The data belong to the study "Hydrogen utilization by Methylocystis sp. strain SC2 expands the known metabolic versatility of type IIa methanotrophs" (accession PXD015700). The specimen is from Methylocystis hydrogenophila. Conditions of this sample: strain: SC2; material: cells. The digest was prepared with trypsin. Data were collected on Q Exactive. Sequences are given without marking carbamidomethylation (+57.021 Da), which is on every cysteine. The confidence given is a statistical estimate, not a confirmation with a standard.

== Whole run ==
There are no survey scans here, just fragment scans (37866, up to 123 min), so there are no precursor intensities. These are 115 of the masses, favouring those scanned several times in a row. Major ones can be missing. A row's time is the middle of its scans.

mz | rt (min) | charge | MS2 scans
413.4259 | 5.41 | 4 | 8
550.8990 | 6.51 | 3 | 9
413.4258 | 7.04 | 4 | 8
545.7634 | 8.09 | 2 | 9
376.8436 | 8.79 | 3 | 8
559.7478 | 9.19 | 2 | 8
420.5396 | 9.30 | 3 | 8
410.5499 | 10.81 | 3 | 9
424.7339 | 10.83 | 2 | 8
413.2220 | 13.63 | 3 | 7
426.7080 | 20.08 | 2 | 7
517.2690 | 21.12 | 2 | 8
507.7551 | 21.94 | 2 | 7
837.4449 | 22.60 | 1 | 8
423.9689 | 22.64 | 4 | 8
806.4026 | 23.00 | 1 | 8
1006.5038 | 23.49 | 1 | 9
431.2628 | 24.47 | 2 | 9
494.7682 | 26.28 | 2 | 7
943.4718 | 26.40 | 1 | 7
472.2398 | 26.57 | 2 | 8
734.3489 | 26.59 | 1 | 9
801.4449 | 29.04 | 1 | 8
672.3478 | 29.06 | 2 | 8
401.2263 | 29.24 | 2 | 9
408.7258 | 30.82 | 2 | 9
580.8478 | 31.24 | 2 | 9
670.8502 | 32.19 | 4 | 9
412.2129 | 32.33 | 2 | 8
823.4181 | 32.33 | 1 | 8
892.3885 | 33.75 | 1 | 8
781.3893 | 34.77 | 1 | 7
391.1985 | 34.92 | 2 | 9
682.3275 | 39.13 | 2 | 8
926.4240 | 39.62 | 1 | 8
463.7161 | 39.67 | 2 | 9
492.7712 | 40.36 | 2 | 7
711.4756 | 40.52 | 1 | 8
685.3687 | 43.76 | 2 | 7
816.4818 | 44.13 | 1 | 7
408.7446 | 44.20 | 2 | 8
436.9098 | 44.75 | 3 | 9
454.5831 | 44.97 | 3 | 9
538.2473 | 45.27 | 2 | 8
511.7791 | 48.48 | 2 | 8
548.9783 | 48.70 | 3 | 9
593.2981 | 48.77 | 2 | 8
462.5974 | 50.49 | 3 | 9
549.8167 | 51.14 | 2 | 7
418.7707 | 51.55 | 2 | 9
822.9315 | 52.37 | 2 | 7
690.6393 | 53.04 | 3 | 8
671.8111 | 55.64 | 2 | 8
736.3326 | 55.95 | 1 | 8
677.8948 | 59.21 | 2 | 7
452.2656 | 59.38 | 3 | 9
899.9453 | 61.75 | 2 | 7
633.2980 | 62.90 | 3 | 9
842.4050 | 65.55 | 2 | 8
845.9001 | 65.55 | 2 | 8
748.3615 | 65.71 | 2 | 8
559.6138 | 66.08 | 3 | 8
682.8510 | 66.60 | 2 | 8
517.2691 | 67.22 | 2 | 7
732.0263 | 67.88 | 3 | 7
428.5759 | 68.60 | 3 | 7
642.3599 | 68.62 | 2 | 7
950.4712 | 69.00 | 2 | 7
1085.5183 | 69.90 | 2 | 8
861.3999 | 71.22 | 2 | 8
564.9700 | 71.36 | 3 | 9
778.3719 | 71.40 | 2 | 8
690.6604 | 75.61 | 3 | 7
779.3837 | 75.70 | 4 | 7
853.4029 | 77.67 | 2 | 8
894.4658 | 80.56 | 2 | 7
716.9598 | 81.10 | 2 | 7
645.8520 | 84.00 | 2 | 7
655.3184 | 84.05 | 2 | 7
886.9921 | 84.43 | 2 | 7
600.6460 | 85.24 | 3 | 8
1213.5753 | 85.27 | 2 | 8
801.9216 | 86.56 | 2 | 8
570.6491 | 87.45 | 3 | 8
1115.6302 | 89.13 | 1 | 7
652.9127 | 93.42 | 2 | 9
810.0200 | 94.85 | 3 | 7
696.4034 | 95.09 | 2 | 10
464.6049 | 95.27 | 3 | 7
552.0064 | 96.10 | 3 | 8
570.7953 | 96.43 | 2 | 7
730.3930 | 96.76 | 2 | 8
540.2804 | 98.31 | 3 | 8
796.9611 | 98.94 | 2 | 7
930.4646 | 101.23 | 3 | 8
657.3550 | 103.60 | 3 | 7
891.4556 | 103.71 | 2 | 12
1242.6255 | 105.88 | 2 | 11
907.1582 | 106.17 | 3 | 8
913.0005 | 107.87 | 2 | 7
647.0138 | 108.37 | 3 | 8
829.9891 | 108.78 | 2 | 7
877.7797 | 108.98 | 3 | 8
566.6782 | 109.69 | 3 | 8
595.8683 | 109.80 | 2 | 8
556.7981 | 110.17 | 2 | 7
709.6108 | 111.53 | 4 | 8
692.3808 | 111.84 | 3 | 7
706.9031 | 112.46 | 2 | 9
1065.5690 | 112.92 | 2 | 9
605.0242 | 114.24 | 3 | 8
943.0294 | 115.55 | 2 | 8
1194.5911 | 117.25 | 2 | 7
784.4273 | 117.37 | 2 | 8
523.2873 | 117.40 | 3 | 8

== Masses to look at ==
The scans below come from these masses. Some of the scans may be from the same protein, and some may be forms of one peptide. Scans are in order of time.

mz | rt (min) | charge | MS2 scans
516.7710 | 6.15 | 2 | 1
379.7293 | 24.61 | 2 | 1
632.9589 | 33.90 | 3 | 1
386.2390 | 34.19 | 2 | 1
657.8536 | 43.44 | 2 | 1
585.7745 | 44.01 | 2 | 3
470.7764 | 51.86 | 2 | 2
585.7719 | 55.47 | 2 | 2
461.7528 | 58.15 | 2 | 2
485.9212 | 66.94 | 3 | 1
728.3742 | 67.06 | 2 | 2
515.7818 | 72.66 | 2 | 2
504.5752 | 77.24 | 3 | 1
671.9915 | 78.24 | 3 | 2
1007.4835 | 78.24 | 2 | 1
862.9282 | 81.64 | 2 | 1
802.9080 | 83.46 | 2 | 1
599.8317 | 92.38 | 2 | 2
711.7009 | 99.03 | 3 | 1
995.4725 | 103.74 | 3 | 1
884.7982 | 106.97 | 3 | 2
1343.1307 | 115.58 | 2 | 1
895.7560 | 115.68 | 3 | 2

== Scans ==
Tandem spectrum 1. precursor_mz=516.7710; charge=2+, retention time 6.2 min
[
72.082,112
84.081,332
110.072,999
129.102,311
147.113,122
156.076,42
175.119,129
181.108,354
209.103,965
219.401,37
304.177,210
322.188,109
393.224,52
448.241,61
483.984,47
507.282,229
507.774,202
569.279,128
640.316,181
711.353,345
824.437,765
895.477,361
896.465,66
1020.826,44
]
Best hit: HALAAHGAER
Est. probability: 0.99
From: Histone deacetylase family protein (EHO51_02700, A0A3G8M9K0, Methylocystis rosea)
Labelled peaks: 110.07 [immonium H]; 175.12 [y1]; 181.11 [a2]; 209.10 [b2]; 304.18 [b3-H2O]; 322.19 [b3]; 393.22 [b4]; 448.24 [y9++]; 569.28 [y5]; 640.32 [y6]; 711.35 [y7]; 824.44 [y8]; 895.48 [y9]

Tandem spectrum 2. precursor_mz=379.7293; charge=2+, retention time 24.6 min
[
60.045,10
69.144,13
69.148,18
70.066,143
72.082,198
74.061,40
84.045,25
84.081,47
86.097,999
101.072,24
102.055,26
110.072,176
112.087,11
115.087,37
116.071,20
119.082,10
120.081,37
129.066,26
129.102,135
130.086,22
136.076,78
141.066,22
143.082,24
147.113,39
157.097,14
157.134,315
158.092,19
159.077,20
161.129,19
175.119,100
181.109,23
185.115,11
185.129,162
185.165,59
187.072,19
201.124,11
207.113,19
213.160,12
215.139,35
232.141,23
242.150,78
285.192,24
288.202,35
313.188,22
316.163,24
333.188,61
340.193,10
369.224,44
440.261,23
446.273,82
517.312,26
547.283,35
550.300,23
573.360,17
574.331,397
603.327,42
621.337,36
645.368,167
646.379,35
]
Best hit: LAGAITGR
Est. probability: 0.99
From: 1-(5-phosphoribosyl)-5-[(5-phosphoribosylamino)methylideneamino] imidazole-4-carboxamide isomerase (hisA, A0A3G8M5C8, Methylocystis rosea)
Labelled peaks: 74.06 [immonium T]; 86.10 [immonium L/I]; 101.07 [internal AG-CO]; 112.09 [immonium R-NH3]; 129.07 [internal AG]; 141.07 [internal TG-H2O]; 157.13 [a2]; 158.09 [y1-NH3]; 159.08 [internal TG]; 175.12 [y1]; 185.13 [b2]; 215.14 [internal IT]; 232.14 [y2]; 242.15 [b3]; 285.19 [a4]; 313.19 [b4]; 316.16 [y3-NH3]; 333.19 [y3]; 446.27 [y4]; 517.31 [y5]; 574.33 [y6]; 645.37 [y7]

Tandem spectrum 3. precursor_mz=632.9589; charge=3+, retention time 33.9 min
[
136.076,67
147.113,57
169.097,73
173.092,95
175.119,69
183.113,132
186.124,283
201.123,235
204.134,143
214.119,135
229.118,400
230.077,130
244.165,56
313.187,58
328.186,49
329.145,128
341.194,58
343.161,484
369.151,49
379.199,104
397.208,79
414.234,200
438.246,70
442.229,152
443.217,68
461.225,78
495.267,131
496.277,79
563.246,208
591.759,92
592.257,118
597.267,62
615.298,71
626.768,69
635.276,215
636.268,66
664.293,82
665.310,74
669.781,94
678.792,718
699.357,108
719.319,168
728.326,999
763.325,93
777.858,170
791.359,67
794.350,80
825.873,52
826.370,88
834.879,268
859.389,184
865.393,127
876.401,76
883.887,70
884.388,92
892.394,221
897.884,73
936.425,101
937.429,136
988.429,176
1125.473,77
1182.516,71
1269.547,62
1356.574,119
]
Best hit: LDNVVSSGHECGFGPHGK
Est. probability: 0.99
From: Methanethiol oxidase (F7D13_07160, A0ABX6ELE4, Methylocystis rosea)
Labelled peaks: 147.11 [y1]; 186.12 [y2-H2O]; 201.12 [a2]; 204.13 [y2]; 214.12 [internal NV]; 229.12 [b2]; 230.08 [internal DN]; 313.19 [internal NVV]; 329.15 [internal DNV]; 341.19 [y3]; 343.16 [b3]; 369.15 [internal SSGH]; 414.23 [a4]; 438.25 [y4]; 442.23 [b4]; 495.27 [y5]; 563.25 [y10++]; 591.76 [y11++]; 592.26 [y11++ iso1]; 626.77 [y12-NH3++]; 635.28 [y12++]; 669.78 [y13-H2O++]; 678.79 [y13++]; 699.36 [y7]; 719.32 [y14-H2O++]; 728.33 [y14++]; 777.86 [y15++]; 825.87 [y16-H2O++]; 826.37 [y16-NH3++]; 834.88 [y16++]; 859.39 [y8]; 883.89 [y17-NH3++]; 884.39 [y17-NH3++ iso1]; 892.39 [y17++]; 988.43 [y9]; 1182.52 [y11]; 1269.55 [y12]; 1356.57 [y13]

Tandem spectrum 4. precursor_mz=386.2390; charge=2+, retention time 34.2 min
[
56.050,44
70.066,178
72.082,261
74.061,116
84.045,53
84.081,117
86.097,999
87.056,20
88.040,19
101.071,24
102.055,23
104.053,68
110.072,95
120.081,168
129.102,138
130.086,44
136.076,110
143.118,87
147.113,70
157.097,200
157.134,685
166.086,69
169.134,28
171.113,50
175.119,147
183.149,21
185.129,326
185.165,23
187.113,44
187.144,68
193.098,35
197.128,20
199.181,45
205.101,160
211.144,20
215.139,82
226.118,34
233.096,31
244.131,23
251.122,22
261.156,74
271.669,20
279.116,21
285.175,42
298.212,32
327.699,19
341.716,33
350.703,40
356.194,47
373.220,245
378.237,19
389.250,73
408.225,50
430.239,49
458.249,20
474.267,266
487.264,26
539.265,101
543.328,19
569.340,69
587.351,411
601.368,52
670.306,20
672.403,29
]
Best hit: ALLTPTR
Est. probability: 0.85
From: Phosphoribosylformylglycinamidine cyclo-ligase (purM, A0A3G8M975, Methylocystis rosea)
Labelled peaks: 70.07 [immonium P]; 74.06 [immonium T]; 86.10 [immonium L/I]; 157.13 [a2]; 175.12 [y1]; 185.13 [b2]; 187.14 [internal LT-CO]; 197.13 [internal LT-H2O]; 215.14 [internal LT]; 285.18 [y5-H2O++]; 298.21 [b3]; 341.72 [y6-H2O++]; 356.19 [y3-NH3]; 373.22 [y3]; 474.27 [y4]; 569.34 [y5-H2O]; 587.35 [y5]

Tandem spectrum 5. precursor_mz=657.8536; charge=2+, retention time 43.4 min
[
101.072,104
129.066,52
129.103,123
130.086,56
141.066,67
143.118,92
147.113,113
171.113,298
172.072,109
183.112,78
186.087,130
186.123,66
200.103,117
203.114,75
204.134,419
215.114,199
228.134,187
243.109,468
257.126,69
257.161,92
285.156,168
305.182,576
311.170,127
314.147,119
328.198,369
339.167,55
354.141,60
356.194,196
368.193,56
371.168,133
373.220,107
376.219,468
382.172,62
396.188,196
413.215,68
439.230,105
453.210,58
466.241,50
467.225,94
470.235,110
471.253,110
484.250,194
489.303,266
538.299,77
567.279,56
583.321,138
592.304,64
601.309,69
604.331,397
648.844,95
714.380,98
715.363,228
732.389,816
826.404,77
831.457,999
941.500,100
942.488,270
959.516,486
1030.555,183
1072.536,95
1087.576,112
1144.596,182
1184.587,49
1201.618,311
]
Best hit: LGGGAQVQDLATGK
Est. probability: 0.99
From: Methanethiol oxidase (F7D13_07160, A0ABX6ELE4, Methylocystis rosea)
Labelled peaks: 101.07 [immonium Q]; 129.07 [internal GA]; 129.10 [y1-H2O]; 130.09 [y1-NH3]; 143.12 [a2]; 147.11 [y1]; 171.11 [b2]; 172.07 [internal GGG]; 186.09 [internal GGA]; 186.12 [y2-H2O]; 200.10 [internal AQ]; 204.13 [y2]; 228.13 [b3]; 243.11 [internal GGGA]; 257.13 [internal GAQ]; 257.16 [a4]; 285.16 [b4]; 305.18 [y3]; 314.15 [internal GGAQ]; 328.20 [a5]; 356.19 [b5]; 376.22 [y4]; 466.24 [b6-H2O]; 467.23 [b6-NH3]; 471.25 [y9-H2O++]; 484.25 [b6]; 489.30 [y5]; 583.32 [b7]; 592.30 [y13-H2O++]; 601.31 [y13++]; 604.33 [y6]; 648.84 [prec-H2O++]; 714.38 [y7-H2O]; 715.36 [y7-NH3]; 732.39 [y7]; 826.40 [b9]; 831.46 [y8]; 941.50 [y9-H2O]; 942.49 [y9-NH3]; 959.52 [y9]; 1030.56 [y10]; 1087.58 [y11]; 1144.60 [y12]; 1184.59 [y13-NH3]; 1201.62 [y13]

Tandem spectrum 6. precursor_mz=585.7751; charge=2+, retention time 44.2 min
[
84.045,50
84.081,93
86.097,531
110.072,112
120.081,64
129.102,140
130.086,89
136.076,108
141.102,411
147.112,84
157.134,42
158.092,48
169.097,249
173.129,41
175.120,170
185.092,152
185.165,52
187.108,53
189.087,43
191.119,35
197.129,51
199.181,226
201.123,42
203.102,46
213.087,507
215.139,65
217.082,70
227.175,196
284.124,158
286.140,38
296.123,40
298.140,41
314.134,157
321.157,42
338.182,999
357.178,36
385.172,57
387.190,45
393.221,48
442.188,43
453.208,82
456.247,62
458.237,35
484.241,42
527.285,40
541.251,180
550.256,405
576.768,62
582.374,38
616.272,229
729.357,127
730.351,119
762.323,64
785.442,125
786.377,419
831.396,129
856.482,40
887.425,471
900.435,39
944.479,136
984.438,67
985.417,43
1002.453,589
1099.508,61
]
Best hit: APDTGLYDYR
Est. probability: 0.99
From: Methanethiol oxidase (F7D13_07160, A0ABX6ELE4, Methylocystis rosea)
Labelled peaks: 86.10 [immonium L/I]; 136.08 [immonium Y]; 141.10 [a2]; 158.09 [y1-NH3]; 169.10 [b2]; 175.12 [y1]; 185.09 [internal PD-CO]; 189.09 [internal DT-CO]; 213.09 [internal PD]; 217.08 [internal DT]; 284.12 [b3]; 296.12 [internal PDT-H2O]; 314.13 [internal PDT]; 321.16 [y2-NH3]; 338.18 [y2]; 357.18 [a4]; 385.17 [b4]; 387.19 [internal DTGL]; 453.21 [y3]; 484.24 [internal PDTGL]; 541.25 [y9-H2O++]; 550.26 [y9++]; 576.77 [prec-H2O++]; 616.27 [y4]; 729.36 [y5]; 786.38 [y6]; 887.43 [y7]; 984.44 [y8-H2O]; 985.42 [y8-NH3]; 1002.45 [y8]; 1099.51 [y9]

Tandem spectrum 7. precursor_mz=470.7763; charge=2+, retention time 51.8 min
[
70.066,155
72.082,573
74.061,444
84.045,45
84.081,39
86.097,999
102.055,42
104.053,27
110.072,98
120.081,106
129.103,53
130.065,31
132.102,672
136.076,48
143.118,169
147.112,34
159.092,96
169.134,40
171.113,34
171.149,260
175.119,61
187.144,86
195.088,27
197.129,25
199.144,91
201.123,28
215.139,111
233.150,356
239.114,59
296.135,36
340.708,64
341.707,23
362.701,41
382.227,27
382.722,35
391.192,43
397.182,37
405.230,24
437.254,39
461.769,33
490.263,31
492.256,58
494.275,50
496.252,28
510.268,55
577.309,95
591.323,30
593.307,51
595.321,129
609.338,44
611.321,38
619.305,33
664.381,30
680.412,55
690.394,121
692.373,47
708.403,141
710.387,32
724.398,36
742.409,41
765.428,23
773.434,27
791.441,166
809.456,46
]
Best hit: VVTHGTLTL
Est. probability: 0.99
From: Phosphoribosylformylglycinamidine cyclo-ligase (purM, A0A3G8M975, Methylocystis rosea)
Labelled peaks: 72.08 [immonium V]; 74.06 [immonium T]; 86.10 [immonium L/I]; 110.07 [immonium H]; 132.10 [y1]; 171.15 [a2]; 195.09 [internal HG]; 199.14 [b2]; 201.12 [internal VT]; 215.14 [y2-H2O]; 233.15 [y2]; 239.11 [internal TH]; 296.14 [internal THG]; 362.70 [y7-H2O++]; 397.18 [internal THGT]; 405.23 [b8++]; 437.25 [b4]; 461.77 [prec-H2O++]; 494.28 [b5]; 577.31 [b6-H2O]; 595.32 [b6]; 680.41 [a7]; 690.39 [b7-H2O]; 708.40 [b7]; 724.40 [y7-H2O]; 742.41 [y7]; 791.44 [b8-H2O]; 809.46 [b8]

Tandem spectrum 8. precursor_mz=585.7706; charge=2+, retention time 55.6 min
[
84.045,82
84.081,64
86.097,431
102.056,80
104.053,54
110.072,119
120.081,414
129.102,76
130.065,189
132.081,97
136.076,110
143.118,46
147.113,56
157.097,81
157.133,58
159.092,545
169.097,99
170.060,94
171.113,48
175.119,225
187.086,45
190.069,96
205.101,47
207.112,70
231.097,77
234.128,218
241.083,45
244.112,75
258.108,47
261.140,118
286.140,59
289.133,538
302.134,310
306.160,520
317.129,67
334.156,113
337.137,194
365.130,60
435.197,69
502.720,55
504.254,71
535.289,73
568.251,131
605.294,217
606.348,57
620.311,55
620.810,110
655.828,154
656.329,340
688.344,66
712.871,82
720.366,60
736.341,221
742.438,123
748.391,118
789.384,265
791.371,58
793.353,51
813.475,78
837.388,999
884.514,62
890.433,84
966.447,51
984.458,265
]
Best hit: WFTMTNNTR
Est. probability: 0.99
From: Methanethiol oxidase (F7D13_07160, A0ABX6ELE4, Methylocystis rosea)
Labelled peaks: 104.05 [immonium M]; 120.08 [immonium F]; 159.09 [immonium W]; 175.12 [y1]; 306.16 [a2]; 334.16 [b2]; 504.25 [y4]; 605.29 [y5]; 736.34 [y6]; 837.39 [y7]; 966.45 [y8-H2O]; 984.46 [y8]

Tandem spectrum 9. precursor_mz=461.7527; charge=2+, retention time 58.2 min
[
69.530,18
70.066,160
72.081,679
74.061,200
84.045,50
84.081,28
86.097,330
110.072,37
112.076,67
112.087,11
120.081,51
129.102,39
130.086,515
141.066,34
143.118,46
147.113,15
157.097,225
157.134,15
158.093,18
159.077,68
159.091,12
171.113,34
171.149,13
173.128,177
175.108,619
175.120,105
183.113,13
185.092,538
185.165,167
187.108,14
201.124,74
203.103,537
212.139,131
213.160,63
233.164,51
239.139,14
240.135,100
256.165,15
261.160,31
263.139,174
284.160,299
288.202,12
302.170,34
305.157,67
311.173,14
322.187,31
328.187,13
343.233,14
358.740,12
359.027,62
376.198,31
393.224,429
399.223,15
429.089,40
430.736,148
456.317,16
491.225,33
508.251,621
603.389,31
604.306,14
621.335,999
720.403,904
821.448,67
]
Best hit: TTVIDAFR
Est. probability: 0.99
From: Methanethiol oxidase (F7D13_07160, A0ABX6ELE4, Methylocystis rosea)
Labelled peaks: 72.08 [immonium V]; 74.06 [a1]; 86.10 [immonium L/I]; 112.09 [immonium R-NH3]; 120.08 [immonium F]; 158.09 [y1-NH3]; 173.13 [internal TV-CO]; 175.11 [a2]; 175.12 [y1]; 183.11 [internal TV-H2O]; 185.09 [b2-H2O]; 185.17 [internal VI-CO]; 201.12 [internal TV]; 203.10 [b2]; 213.16 [internal VI]; 284.16 [b3-H2O]; 302.17 [b3]; 305.16 [y2-NH3]; 311.17 [y5++]; 322.19 [y2]; 328.19 [internal VID]; 376.20 [y3-NH3]; 393.22 [y3]; 399.22 [internal VIDA]; 491.23 [y4-NH3]; 508.25 [y4]; 604.31 [y5-NH3]; 621.34 [y5]; 720.40 [y6]; 821.45 [y7]

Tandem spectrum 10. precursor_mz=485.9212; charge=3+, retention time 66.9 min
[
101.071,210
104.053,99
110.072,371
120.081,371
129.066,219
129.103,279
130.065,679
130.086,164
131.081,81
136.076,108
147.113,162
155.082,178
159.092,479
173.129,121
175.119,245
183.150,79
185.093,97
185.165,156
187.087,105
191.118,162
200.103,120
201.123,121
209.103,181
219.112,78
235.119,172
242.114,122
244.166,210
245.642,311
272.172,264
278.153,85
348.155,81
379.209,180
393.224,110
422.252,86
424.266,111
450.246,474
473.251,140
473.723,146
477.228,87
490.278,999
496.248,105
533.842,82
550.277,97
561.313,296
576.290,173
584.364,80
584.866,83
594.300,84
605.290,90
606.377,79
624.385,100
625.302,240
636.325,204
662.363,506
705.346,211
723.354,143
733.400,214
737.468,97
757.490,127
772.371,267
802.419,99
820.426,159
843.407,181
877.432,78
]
Best hit: HAGLAWSATAPFAR
Est. probability: 0.99
From: Phosphoribosylformylglycinamidine cyclo-ligase (purM, A0A3G8M975, Methylocystis rosea)
Labelled peaks: 101.07 [internal AG-CO]; 110.07 [immonium H]; 120.08 [immonium F]; 129.07 [internal AG]; 159.09 [immonium W]; 175.12 [y1]; 191.12 [internal FA-CO]; 209.10 [b2]; 219.11 [internal FA]; 245.64 [y4++]; 379.21 [b4]; 393.22 [y3]; 422.25 [a5]; 450.25 [b5]; 473.25 [y4-NH3]; 490.28 [y4]; 561.31 [y5]; 636.33 [b6]; 662.36 [y6]; 705.35 [b7-H2O]; 723.35 [b7]; 733.40 [y7]; 802.42 [y8-H2O]; 820.43 [y8]; 877.43 [b9-H2O]

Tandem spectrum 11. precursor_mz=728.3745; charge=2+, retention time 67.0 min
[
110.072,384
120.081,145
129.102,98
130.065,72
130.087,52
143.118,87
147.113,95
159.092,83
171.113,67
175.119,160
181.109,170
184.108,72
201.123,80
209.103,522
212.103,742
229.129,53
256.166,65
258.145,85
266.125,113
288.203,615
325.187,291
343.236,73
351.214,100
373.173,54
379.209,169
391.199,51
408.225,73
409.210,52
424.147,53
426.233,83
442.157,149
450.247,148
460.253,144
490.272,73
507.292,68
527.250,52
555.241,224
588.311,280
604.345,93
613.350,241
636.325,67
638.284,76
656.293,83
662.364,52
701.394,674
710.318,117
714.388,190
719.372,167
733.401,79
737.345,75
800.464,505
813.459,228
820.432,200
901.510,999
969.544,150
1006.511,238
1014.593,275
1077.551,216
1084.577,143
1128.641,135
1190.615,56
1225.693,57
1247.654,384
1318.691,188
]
Same neutral mass as scan 10, at another charge and at about the same time. The peaks in common include scan 10's b2, b4, b5, b6, y1, y6, y7 and y8.
Best hit: HAGLAWSATAPFAR
Est. probability: 0.99
From: Phosphoribosylformylglycinamidine cyclo-ligase (purM, A0A3G8M975, Methylocystis rosea)
Labelled peaks: 110.07 [immonium H]; 120.08 [immonium F]; 159.09 [immonium W]; 175.12 [y1]; 181.11 [a2]; 209.10 [b2]; 229.13 [y2-NH3]; 266.13 [b3]; 351.21 [a4]; 379.21 [b4]; 450.25 [b5]; 636.33 [b6]; 662.36 [y6]; 719.37 [prec-H2O++]; 733.40 [y7]; 820.43 [y8]; 1006.51 [y9]; 1077.55 [y10]; 1247.65 [y12]; 1318.69 [y13]

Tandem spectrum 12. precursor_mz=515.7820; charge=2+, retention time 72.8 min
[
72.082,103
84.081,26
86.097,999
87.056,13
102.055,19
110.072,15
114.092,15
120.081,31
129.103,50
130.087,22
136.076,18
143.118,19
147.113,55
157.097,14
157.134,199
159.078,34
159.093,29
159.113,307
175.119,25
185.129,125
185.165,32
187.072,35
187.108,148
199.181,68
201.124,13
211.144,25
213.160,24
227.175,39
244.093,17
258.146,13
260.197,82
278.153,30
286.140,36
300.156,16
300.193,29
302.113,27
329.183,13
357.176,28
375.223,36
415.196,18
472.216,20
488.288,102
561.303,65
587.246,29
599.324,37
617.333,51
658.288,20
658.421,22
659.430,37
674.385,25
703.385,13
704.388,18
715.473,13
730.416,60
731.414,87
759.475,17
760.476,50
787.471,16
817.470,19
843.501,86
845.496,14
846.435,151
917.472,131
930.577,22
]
Best hit: IADGIWDIK
Est. probability: 0.99
From: Methanethiol oxidase (F7D13_07160, A0ABX6ELE4, Methylocystis rosea)
Labelled peaks: 84.08 [immonium K-NH3]; 86.10 [immonium L/I]; 129.10 [y1-H2O]; 130.09 [y1-NH3]; 147.11 [y1]; 157.13 [a2]; 159.08 [internal AD-CO]; 159.09 [immonium W]; 185.13 [b2]; 187.07 [internal AD]; 244.09 [internal ADG]; 260.20 [y2]; 286.14 [internal DGI]; 300.16 [b3]; 302.11 [internal WD]; 329.18 [y5-NH3++]; 357.18 [b4]; 375.22 [y3]; 415.20 [internal IWD]; 472.22 [internal DGIW]; 561.30 [y4]; 674.39 [y5]; 731.41 [y6]; 846.44 [y7]; 917.47 [y8]

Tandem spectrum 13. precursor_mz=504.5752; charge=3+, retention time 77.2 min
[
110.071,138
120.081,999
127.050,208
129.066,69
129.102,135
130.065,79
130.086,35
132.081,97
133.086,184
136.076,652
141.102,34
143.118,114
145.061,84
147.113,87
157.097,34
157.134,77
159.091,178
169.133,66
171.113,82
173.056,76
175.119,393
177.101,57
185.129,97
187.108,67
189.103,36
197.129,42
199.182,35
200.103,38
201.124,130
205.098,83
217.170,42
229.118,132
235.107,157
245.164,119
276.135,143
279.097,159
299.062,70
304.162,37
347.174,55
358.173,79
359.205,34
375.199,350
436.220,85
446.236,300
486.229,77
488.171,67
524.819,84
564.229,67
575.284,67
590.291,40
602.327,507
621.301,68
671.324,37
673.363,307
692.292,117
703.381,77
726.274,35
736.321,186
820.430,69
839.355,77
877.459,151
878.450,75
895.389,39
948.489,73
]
Best hit: GDYDLAGFAVGAAER
Est. probability: 0.99
From: Phosphoribosylformylglycinamidine cyclo-ligase (purM, A0A3G8M975, Methylocystis rosea)
Labelled peaks: 120.08 [immonium F]; 129.07 [internal AG]; 129.10 [internal VG-CO]; 136.08 [immonium Y]; 143.12 [internal AV-CO]; 145.06 [a2]; 157.10 [internal VG]; 157.13 [internal LA-CO]; 171.11 [internal AV]; 173.06 [b2]; 175.12 [y1]; 177.10 [internal GF-CO]; 185.13 [internal LA]; 200.10 [internal GAA]; 201.12 [internal DL-CO]; 205.10 [internal GF]; 229.12 [internal DL]; 276.14 [internal AGF]; 279.10 [internal DY]; 304.16 [y2]; 347.17 [internal AGFA]; 358.17 [y3-NH3]; 375.20 [y3]; 446.24 [y4]; 486.23 [y5-NH3]; 564.23 [b5]; 602.33 [y6]; 673.36 [y7]; 692.29 [b7]; 820.43 [y8]; 839.36 [b8]; 877.46 [y9]; 948.49 [y10]

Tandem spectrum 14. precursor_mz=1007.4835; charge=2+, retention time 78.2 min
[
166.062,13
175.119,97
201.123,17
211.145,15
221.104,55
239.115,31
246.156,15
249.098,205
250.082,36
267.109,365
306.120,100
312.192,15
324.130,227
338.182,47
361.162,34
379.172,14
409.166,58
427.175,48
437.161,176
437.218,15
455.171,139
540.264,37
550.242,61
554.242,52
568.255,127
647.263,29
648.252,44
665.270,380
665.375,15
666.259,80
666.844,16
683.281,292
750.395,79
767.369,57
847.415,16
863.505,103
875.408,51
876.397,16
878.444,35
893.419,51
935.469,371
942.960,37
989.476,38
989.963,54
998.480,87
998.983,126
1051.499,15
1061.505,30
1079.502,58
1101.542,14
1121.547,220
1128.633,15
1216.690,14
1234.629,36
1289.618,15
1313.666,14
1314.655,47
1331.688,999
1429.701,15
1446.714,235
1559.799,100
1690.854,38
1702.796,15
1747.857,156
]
Best hit: EHGMLDPLWGQGNQIYR
Est. probability: 0.99
From: Methanethiol oxidase (F7D13_07160, A0ABX6ELE4, Methylocystis rosea)
Labelled peaks: 175.12 [y1]; 211.15 [internal PL]; 239.12 [a2]; 249.10 [b2-H2O]; 267.11 [b2]; 306.12 [b3-H2O]; 324.13 [b3]; 338.18 [y2]; 427.18 [a4]; 437.16 [b4-H2O]; 455.17 [b4]; 540.26 [a5]; 550.24 [b5-H2O]; 568.26 [b5]; 665.27 [b6-H2O]; 683.28 [b6]; 750.40 [y6]; 875.41 [b8-H2O]; 878.44 [y7]; 893.42 [b8]; 935.47 [y8]; 942.96 [y16++]; 998.48 [prec-H2O++]; 998.98 [prec-H2O++ iso1]; 1051.50 [a9]; 1079.50 [b9]; 1121.55 [y9]; 1234.63 [y10]; 1314.66 [y11-NH3]; 1331.69 [y11]; 1446.71 [y12]; 1559.80 [y13]; 1747.86 [y15]

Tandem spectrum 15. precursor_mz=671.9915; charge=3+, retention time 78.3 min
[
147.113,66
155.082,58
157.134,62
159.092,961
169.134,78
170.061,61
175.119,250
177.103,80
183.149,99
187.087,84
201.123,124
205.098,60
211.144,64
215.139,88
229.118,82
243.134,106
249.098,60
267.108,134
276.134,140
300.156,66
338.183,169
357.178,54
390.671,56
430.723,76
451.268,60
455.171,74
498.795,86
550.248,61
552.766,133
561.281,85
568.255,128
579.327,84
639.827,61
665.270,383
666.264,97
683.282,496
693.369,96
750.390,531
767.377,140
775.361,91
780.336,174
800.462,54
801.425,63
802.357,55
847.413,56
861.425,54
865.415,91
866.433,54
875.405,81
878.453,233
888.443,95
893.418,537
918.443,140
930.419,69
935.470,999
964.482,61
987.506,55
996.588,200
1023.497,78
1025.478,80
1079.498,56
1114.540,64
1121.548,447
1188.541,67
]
Same neutral mass as scan 14, at another charge and at about the same time. Recurring here: that scan's b8, b9, y1, y2, y6, y7, y8 and y9.
Best hit: EHGMLDPLWGQGNQIYR
Est. probability: 0.99
From: Methanethiol oxidase (F7D13_07160, A0ABX6ELE4, Methylocystis rosea)
Labelled peaks: 159.09 [immonium W]; 175.12 [y1]; 183.15 [internal PL-CO]; 201.12 [internal LD-CO]; 211.14 [internal PL]; 229.12 [internal LD]; 249.10 [b2-H2O]; 267.11 [b2]; 338.18 [y2]; 390.67 [b7++]; 451.27 [y3]; 455.17 [b4]; 550.25 [b5-H2O]; 552.77 [y9-NH3++]; 561.28 [y9++]; 568.26 [b5]; 579.33 [y4]; 665.27 [b6-H2O]; 683.28 [b6]; 693.37 [y5]; 750.39 [y6]; 780.34 [b7]; 861.43 [y7-NH3]; 875.41 [b8-H2O]; 878.45 [y7]; 893.42 [b8]; 918.44 [y8-NH3]; 935.47 [y8]; 1079.50 [b9]; 1121.55 [y9]

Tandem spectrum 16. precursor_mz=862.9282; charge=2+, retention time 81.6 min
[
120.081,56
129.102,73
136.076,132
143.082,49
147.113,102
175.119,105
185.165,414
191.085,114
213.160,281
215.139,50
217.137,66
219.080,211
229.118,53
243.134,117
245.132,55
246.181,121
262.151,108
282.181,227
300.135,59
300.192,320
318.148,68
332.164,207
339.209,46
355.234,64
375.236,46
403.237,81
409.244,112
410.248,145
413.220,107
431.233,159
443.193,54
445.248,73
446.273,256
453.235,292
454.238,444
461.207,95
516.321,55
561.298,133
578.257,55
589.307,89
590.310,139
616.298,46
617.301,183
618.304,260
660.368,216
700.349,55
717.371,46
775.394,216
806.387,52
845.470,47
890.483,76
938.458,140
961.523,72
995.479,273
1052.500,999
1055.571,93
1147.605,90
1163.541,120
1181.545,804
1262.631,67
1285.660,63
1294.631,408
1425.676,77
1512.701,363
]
Best hit: IVSMLEGGYDVDALSR
Est. probability: 0.99
From: Histone deacetylase family protein (EHO51_02700, A0A3G8M9K0, Methylocystis rosea)
Labelled peaks: 136.08 [immonium Y]; 175.12 [y1]; 185.17 [a2]; 191.09 [internal SM-CO]; 213.16 [b2]; 215.14 [internal LE-CO]; 217.14 [internal ML-CO]; 219.08 [internal SM]; 243.13 [internal LE]; 245.13 [internal ML]; 262.15 [y2]; 282.18 [b3-H2O]; 300.14 [internal VSM-H2O]; 300.19 [b3]; 318.15 [internal VSM]; 332.16 [internal SML]; 375.24 [y3]; 403.24 [a4]; 413.22 [b4-H2O]; 431.23 [b4]; 446.27 [y4]; 461.21 [internal SMLE]; 561.30 [y5]; 660.37 [y6]; 775.39 [y7]; 806.39 [y15++]; 938.46 [y8]; 995.48 [y9]; 1052.50 [y10]; 1163.54 [y11-H2O]; 1181.55 [y11]; 1294.63 [y12]; 1425.68 [y13]; 1512.70 [y14]

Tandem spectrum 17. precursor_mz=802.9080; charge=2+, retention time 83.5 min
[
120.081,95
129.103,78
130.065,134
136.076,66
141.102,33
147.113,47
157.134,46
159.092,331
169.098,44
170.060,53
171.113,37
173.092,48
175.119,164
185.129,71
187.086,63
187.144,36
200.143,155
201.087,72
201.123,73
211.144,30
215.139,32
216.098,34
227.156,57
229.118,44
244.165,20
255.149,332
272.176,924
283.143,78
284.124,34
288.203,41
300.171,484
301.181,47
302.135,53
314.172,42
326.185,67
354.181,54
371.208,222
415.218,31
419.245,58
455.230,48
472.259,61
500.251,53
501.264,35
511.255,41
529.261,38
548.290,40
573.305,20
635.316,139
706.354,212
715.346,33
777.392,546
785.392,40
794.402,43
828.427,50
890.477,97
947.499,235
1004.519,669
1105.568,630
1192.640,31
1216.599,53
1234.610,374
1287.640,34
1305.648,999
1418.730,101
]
Best hit: WLAETGGIAASEMLR
Est. probability: 0.99
From: Phosphoribosylformylglycinamidine cyclo-ligase (purM, A0A3G8M975, Methylocystis rosea)
Labelled peaks: 157.13 [internal LA-CO]; 159.09 [immonium W]; 171.11 [internal GI]; 173.09 [internal AE-CO]; 175.12 [y1]; 185.13 [internal LA]; 201.09 [internal AE]; 216.10 [internal TGG]; 272.18 [a2]; 284.12 [internal AET-H2O]; 288.20 [y2]; 300.17 [b2]; 302.14 [internal AET]; 314.17 [internal LAE]; 371.21 [b3]; 415.22 [internal LAET]; 419.25 [y3]; 472.26 [a4]; 500.25 [b4]; 548.29 [y4]; 635.32 [y5]; 706.35 [y6]; 715.35 [b7]; 777.39 [y7]; 794.40 [prec-NH3++]; 828.43 [b8]; 890.48 [y8]; 947.50 [y9]; 1004.52 [y10]; 1105.57 [y11]; 1216.60 [y12-H2O]; 1234.61 [y12]; 1287.64 [y13-H2O]; 1305.65 [y13]; 1418.73 [y14]

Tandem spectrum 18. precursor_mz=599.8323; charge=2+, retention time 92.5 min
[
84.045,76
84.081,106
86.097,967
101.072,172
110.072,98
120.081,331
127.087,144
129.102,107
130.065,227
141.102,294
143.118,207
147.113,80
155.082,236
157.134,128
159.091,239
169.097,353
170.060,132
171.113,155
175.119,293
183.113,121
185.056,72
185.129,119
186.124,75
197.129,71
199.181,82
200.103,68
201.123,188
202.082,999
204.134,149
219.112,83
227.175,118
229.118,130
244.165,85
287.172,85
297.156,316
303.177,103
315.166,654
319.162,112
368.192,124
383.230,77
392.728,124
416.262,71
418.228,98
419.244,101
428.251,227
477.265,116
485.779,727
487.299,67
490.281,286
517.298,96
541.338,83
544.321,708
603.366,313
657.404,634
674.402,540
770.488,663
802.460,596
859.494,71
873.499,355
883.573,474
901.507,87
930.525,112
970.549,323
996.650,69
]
Best hit: LDPAQALAMIR
Est. probability: 0.99
From: 1-(5-phosphoribosyl)-5-[(5-phosphoribosylamino)methylideneamino] imidazole-4-carboxamide isomerase (hisA, A0A3G8M5C8, Methylocystis rosea)
Labelled peaks: 84.05 [immonium Q-NH3]; 86.10 [immonium L/I]; 101.07 [immonium Q]; 175.12 [y1]; 201.12 [a2]; 229.12 [b2]; 297.16 [internal PAQ]; 368.19 [internal PAQA]; 419.24 [y3]; 477.27 [y9-NH3++]; 485.78 [y9++]; 490.28 [y4]; 603.37 [y5]; 674.40 [y6]; 802.46 [y7]; 873.50 [y8]; 970.55 [y9]

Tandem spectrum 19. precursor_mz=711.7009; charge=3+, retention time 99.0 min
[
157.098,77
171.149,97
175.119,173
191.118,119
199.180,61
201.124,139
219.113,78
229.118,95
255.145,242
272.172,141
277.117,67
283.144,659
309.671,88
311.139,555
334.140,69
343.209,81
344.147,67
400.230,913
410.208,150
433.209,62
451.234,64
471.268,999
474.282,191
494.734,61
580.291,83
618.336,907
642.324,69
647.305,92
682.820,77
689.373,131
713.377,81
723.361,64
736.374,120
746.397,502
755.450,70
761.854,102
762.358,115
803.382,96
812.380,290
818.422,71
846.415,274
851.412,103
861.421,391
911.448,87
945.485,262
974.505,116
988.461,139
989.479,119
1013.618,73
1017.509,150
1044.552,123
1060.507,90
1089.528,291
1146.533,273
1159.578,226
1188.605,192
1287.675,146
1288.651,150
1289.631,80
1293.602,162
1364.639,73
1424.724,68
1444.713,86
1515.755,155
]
Best hit: VGFEYLHVVDLDGAFAGAPR
Est. probability: 0.90
From: 1-(5-phosphoribosyl)-5-[(5-phosphoribosylamino)methylideneamino] imidazole-4-carboxamide isomerase (hisA, A0A3G8M5C8, Methylocystis rosea)
Labelled peaks: 157.10 [b2]; 175.12 [y1]; 191.12 [internal AF-CO]; 201.12 [internal DL-CO]; 219.11 [internal AF]; 229.12 [internal DL]; 255.15 [y2-NH3]; 272.17 [y2]; 277.12 [internal FE]; 309.67 [y6++]; 334.14 [internal GFE]; 343.21 [y3]; 344.15 [internal DLD]; 400.23 [y4]; 433.21 [b4]; 451.23 [internal HVVD]; 471.27 [y5]; 580.29 [b10++]; 618.34 [y6]; 689.37 [y7]; 746.40 [y8]; 818.42 [a7]; 846.42 [b7]; 861.42 [y9]; 945.49 [b8]; 974.51 [y10]; 1017.51 [y19++]; 1044.55 [b9]; 1089.53 [y11]; 1159.58 [b10]; 1188.61 [y12]; 1287.68 [y13]; 1424.72 [y14]; 1444.71 [b13]; 1515.76 [b14]

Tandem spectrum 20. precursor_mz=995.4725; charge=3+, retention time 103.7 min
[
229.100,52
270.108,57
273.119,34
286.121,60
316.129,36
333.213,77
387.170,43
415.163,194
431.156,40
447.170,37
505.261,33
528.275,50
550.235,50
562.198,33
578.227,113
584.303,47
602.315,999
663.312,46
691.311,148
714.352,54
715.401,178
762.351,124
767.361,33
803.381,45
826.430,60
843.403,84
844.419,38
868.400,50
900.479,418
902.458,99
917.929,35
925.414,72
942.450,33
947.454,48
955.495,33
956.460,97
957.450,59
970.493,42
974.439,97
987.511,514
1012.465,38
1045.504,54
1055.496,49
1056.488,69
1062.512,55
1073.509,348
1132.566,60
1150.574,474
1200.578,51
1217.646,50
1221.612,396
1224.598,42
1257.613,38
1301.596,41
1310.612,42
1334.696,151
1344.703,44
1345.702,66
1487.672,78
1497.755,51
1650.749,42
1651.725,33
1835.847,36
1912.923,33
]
Best hit: GNKLDWEMVPMGEYLAYSGQLPGDSVK
Est. probability: 0.99
From: Methanethiol oxidase (F7D13_07160, A0ABX6ELE4, Methylocystis rosea)
Labelled peaks: 229.10 [internal PM]; 270.11 [internal PGD]; 273.12 [internal SGQ]; 286.12 [internal PMG]; 316.13 [internal WE]; 333.21 [y3]; 415.16 [internal PMGE]; 431.16 [internal DWE]; 447.17 [internal WEM]; 505.26 [y5]; 528.28 [b5]; 562.20 [internal DWEM]; 578.23 [internal PMGEY]; 584.30 [y6-H2O]; 602.32 [y6]; 691.31 [internal PMGEYL]; 714.35 [b6]; 715.40 [y7]; 826.43 [y8-NH3]; 843.40 [b7]; 900.48 [y9]; 917.93 [b16++]; 947.45 [y18-H2O++]; 956.46 [y18++]; 970.49 [y10-NH3]; 974.44 [b8]; 987.51 [y10]; 1055.50 [b9-H2O]; 1056.49 [b9-NH3]; 1062.51 [y20-H2O++]; 1073.51 [b9]; 1132.57 [y11-H2O]; 1150.57 [y11]; 1221.61 [y12]; 1301.60 [b11]; 1334.70 [y13]; 1487.67 [b13]; 1497.76 [y14]

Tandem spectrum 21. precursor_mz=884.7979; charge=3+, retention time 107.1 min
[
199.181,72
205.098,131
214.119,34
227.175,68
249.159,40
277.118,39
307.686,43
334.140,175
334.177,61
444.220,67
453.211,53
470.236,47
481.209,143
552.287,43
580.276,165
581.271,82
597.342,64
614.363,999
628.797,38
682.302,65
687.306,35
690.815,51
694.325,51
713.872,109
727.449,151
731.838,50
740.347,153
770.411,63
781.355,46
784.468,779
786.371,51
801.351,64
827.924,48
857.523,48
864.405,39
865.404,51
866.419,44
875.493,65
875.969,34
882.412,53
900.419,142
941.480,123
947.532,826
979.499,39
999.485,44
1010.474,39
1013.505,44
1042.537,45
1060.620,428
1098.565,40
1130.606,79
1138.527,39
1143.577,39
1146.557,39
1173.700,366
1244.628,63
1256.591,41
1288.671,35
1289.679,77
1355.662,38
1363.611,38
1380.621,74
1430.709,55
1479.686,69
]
Best hit: GFEFVNSTQGAQNVLIYGIPTQIR
Est. probability: 0.99
From: Methanethiol oxidase (F7D13_07160, A0ABX6ELE4, Methylocystis rosea)
Labelled peaks: 199.18 [internal LI-CO]; 205.10 [b2]; 214.12 [internal VN]; 227.18 [internal LI]; 277.12 [internal FE]; 307.69 [y5++]; 334.14 [b3]; 334.18 [internal IYG]; 453.21 [a4]; 481.21 [b4]; 552.29 [a5]; 580.28 [b5]; 597.34 [y5-NH3]; 614.36 [y5]; 694.33 [b6]; 727.45 [y6]; 781.36 [b7]; 784.47 [y7]; 947.53 [y8]; 1060.62 [y9]; 1138.53 [b11]; 1173.70 [y10]; 1289.68 [y23-NH3++]; 1380.62 [b13]; 1479.69 [b14]

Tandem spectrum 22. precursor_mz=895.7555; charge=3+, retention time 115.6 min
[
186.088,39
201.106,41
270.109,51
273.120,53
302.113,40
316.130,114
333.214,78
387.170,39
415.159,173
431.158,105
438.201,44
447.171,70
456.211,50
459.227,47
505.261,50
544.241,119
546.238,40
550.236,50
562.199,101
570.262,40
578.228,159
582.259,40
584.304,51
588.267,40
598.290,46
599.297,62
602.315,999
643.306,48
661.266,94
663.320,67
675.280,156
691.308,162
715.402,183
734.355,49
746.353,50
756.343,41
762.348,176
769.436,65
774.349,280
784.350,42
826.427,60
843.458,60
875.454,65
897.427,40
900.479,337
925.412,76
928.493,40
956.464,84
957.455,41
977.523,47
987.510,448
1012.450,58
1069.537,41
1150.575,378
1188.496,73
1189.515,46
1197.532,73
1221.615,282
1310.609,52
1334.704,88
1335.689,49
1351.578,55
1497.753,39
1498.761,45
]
Against scan 20, this peptide measures about 299.15 Da lighter. Recurring here: that scan's y7, y9, y10, y11, y12, y13, y14 and y18++. Moved by the same mass: scan 20's b7 to 544.24 (b4 here), b8 to 675.28 (b5 here), b9 to 774.35 (b6 here).
Best hit: LDWEMVPMGEYLAYSGQLPGDSVK
Est. probability: 0.99
From: Methanethiol oxidase (F7D13_07160, A0ABX6ELE4, Methylocystis rosea)
Labelled peaks: 186.09 [internal GQ]; 270.11 [internal PGD]; 273.12 [internal SGQ]; 302.11 [internal DW]; 316.13 [internal WE]; 333.21 [y3]; 431.16 [internal DWE]; 447.17 [internal WEM]; 456.21 [internal PGDSV]; 505.26 [y5]; 544.24 [b4]; 546.24 [internal WEMV]; 562.20 [internal DWEM]; 578.23 [internal PMGEY]; 584.30 [y6-H2O]; 602.32 [y6]; 675.28 [b5]; 691.31 [internal PMGEYL]; 715.40 [y7]; 746.35 [a6]; 756.34 [b6-H2O]; 774.35 [b6]; 826.43 [y8-NH3]; 843.46 [y8]; 900.48 [y9]; 956.46 [y18++]; 987.51 [y10]; 1150.58 [y11]; 1221.62 [y12]; 1334.70 [y13]; 1351.58 [b11]; 1497.75 [y14]; 1498.76 [y14 iso1]

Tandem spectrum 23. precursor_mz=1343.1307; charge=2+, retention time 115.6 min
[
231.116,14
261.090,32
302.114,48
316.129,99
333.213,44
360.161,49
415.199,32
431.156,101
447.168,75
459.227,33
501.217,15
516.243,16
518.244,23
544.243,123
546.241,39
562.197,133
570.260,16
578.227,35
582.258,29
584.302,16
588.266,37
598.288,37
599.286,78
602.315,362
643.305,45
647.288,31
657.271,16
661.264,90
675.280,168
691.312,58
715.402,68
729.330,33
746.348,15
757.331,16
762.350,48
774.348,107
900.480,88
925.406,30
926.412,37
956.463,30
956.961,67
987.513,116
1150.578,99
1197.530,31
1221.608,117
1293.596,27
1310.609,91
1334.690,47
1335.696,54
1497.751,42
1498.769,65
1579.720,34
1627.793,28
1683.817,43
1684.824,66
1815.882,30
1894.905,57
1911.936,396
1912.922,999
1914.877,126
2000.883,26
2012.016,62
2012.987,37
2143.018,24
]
Same neutral mass as scan 22, at another charge and at about the same time. The peaks in common include that scan's y7, y9, y10, y11, y12, y13, y14 and y18++.
Best hit: LDWEMVPMGEYLAYSGQLPGDSVK
Est. probability: 0.99
From: Methanethiol oxidase (F7D13_07160, A0ABX6ELE4, Methylocystis rosea)
Labelled peaks: 333.21 [y3]; 360.16 [internal EMV]; 415.20 [b3]; 431.16 [internal DWE]; 447.17 [internal WEM]; 516.24 [a4]; 544.24 [b4]; 546.24 [internal WEMV]; 562.20 [internal DWEM]; 578.23 [internal PMGEY]; 584.30 [y6-H2O]; 602.32 [y6]; 647.29 [a5]; 657.27 [b5-H2O]; 675.28 [b5]; 691.31 [internal PMGEYL]; 715.40 [y7]; 774.35 [b6]; 900.48 [y9]; 956.46 [y18++]; 956.96 [y18++ iso1]; 987.51 [y10]; 1150.58 [y11]; 1221.61 [y12]; 1334.69 [y13]; 1335.70 [y13 iso1]; 1497.75 [y14]; 1683.82 [y16]; 1684.82 [y16 iso1]; 1894.91 [y18-NH3]; 1911.94 [y18]

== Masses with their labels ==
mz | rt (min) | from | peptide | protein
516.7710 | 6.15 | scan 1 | HALAAHGAER | Histone deacetylase family protein (A0A3G8M9K0)
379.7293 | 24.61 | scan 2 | LAGAITGR | hisA
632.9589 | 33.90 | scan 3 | LDNVVSSGHECGFGPHGK | Methanethiol oxidase (A0ABX6ELE4)
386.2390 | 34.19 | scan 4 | ALLTPTR | purM
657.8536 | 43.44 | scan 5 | LGGGAQVQDLATGK | Methanethiol oxidase (A0ABX6ELE4)
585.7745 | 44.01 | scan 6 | APDTGLYDYR | Methanethiol oxidase (A0ABX6ELE4)
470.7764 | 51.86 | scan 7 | VVTHGTLTL | purM
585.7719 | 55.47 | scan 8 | WFTMTNNTR | Methanethiol oxidase (A0ABX6ELE4)
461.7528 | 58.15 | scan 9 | TTVIDAFR | Methanethiol oxidase (A0ABX6ELE4)
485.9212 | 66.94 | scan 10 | HAGLAWSATAPFAR | purM
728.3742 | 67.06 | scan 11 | HAGLAWSATAPFAR | purM
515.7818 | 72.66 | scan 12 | IADGIWDIK | Methanethiol oxidase (A0ABX6ELE4)
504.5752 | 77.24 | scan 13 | GDYDLAGFAVGAAER | purM
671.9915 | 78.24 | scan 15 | EHGMLDPLWGQGNQIYR | Methanethiol oxidase (A0ABX6ELE4)
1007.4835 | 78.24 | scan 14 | EHGMLDPLWGQGNQIYR | Methanethiol oxidase (A0ABX6ELE4)
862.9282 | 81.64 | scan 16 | IVSMLEGGYDVDALSR | Histone deacetylase family protein (A0A3G8M9K0)
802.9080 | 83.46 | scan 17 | WLAETGGIAASEMLR | purM
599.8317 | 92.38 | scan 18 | LDPAQALAMIR | hisA
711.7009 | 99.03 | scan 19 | VGFEYLHVVDLDGAFAGAPR | hisA
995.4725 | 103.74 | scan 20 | GNKLDWEMVPMGEYLAYSGQLPGDSVK | Methanethiol oxidase (A0ABX6ELE4)
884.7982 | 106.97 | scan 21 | GFEFVNSTQGAQNVLIYGIPTQIR | Methanethiol oxidase (A0ABX6ELE4)
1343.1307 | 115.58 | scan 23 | LDWEMVPMGEYLAYSGQLPGDSVK | Methanethiol oxidase (A0ABX6ELE4)
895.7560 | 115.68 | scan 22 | LDWEMVPMGEYLAYSGQLPGDSVK | Methanethiol oxidase (A0ABX6ELE4)

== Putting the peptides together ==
- Scans 1 and 16: 2 peptides of Histone deacetylase family protein (EHO51_02700, A0A3G8M9K0, Methylocystis rosea). These scans cover residues 131-140 and 267-282 of its 300 residues.
- Scans 2, 18 and 19: 3 peptides of 1-(5-phosphoribosyl)-5-[(5-phosphoribosylamino)methylideneamino] imidazole-4-carboxamide isomerase (hisA, A0A3G8M5C8, Methylocystis rosea). These scans cover residues 42-61, 216-223 and 230-240 of its 248 residues.
- Scans 3, 5, 6, 8, 9, 12, 14, 15, 20, 21, 22 and 23: 10 peptides of Methanethiol oxidase (F7D13_07160, A0ABX6ELE4, Methylocystis rosea). These scans cover residues 57-70, 101-141, 198-205, 235-244, 248-274 and 331-366 of its 515 residues.
- Scans 4, 7, 10, 11, 13 and 17: 5 peptides of Phosphoribosylformylglycinamidine cyclo-ligase (purM, A0A3G8M975, Methylocystis rosea). These scans cover residues 204-218, 254-267, 274-280, 336-350 and 395-403 of its 403 residues.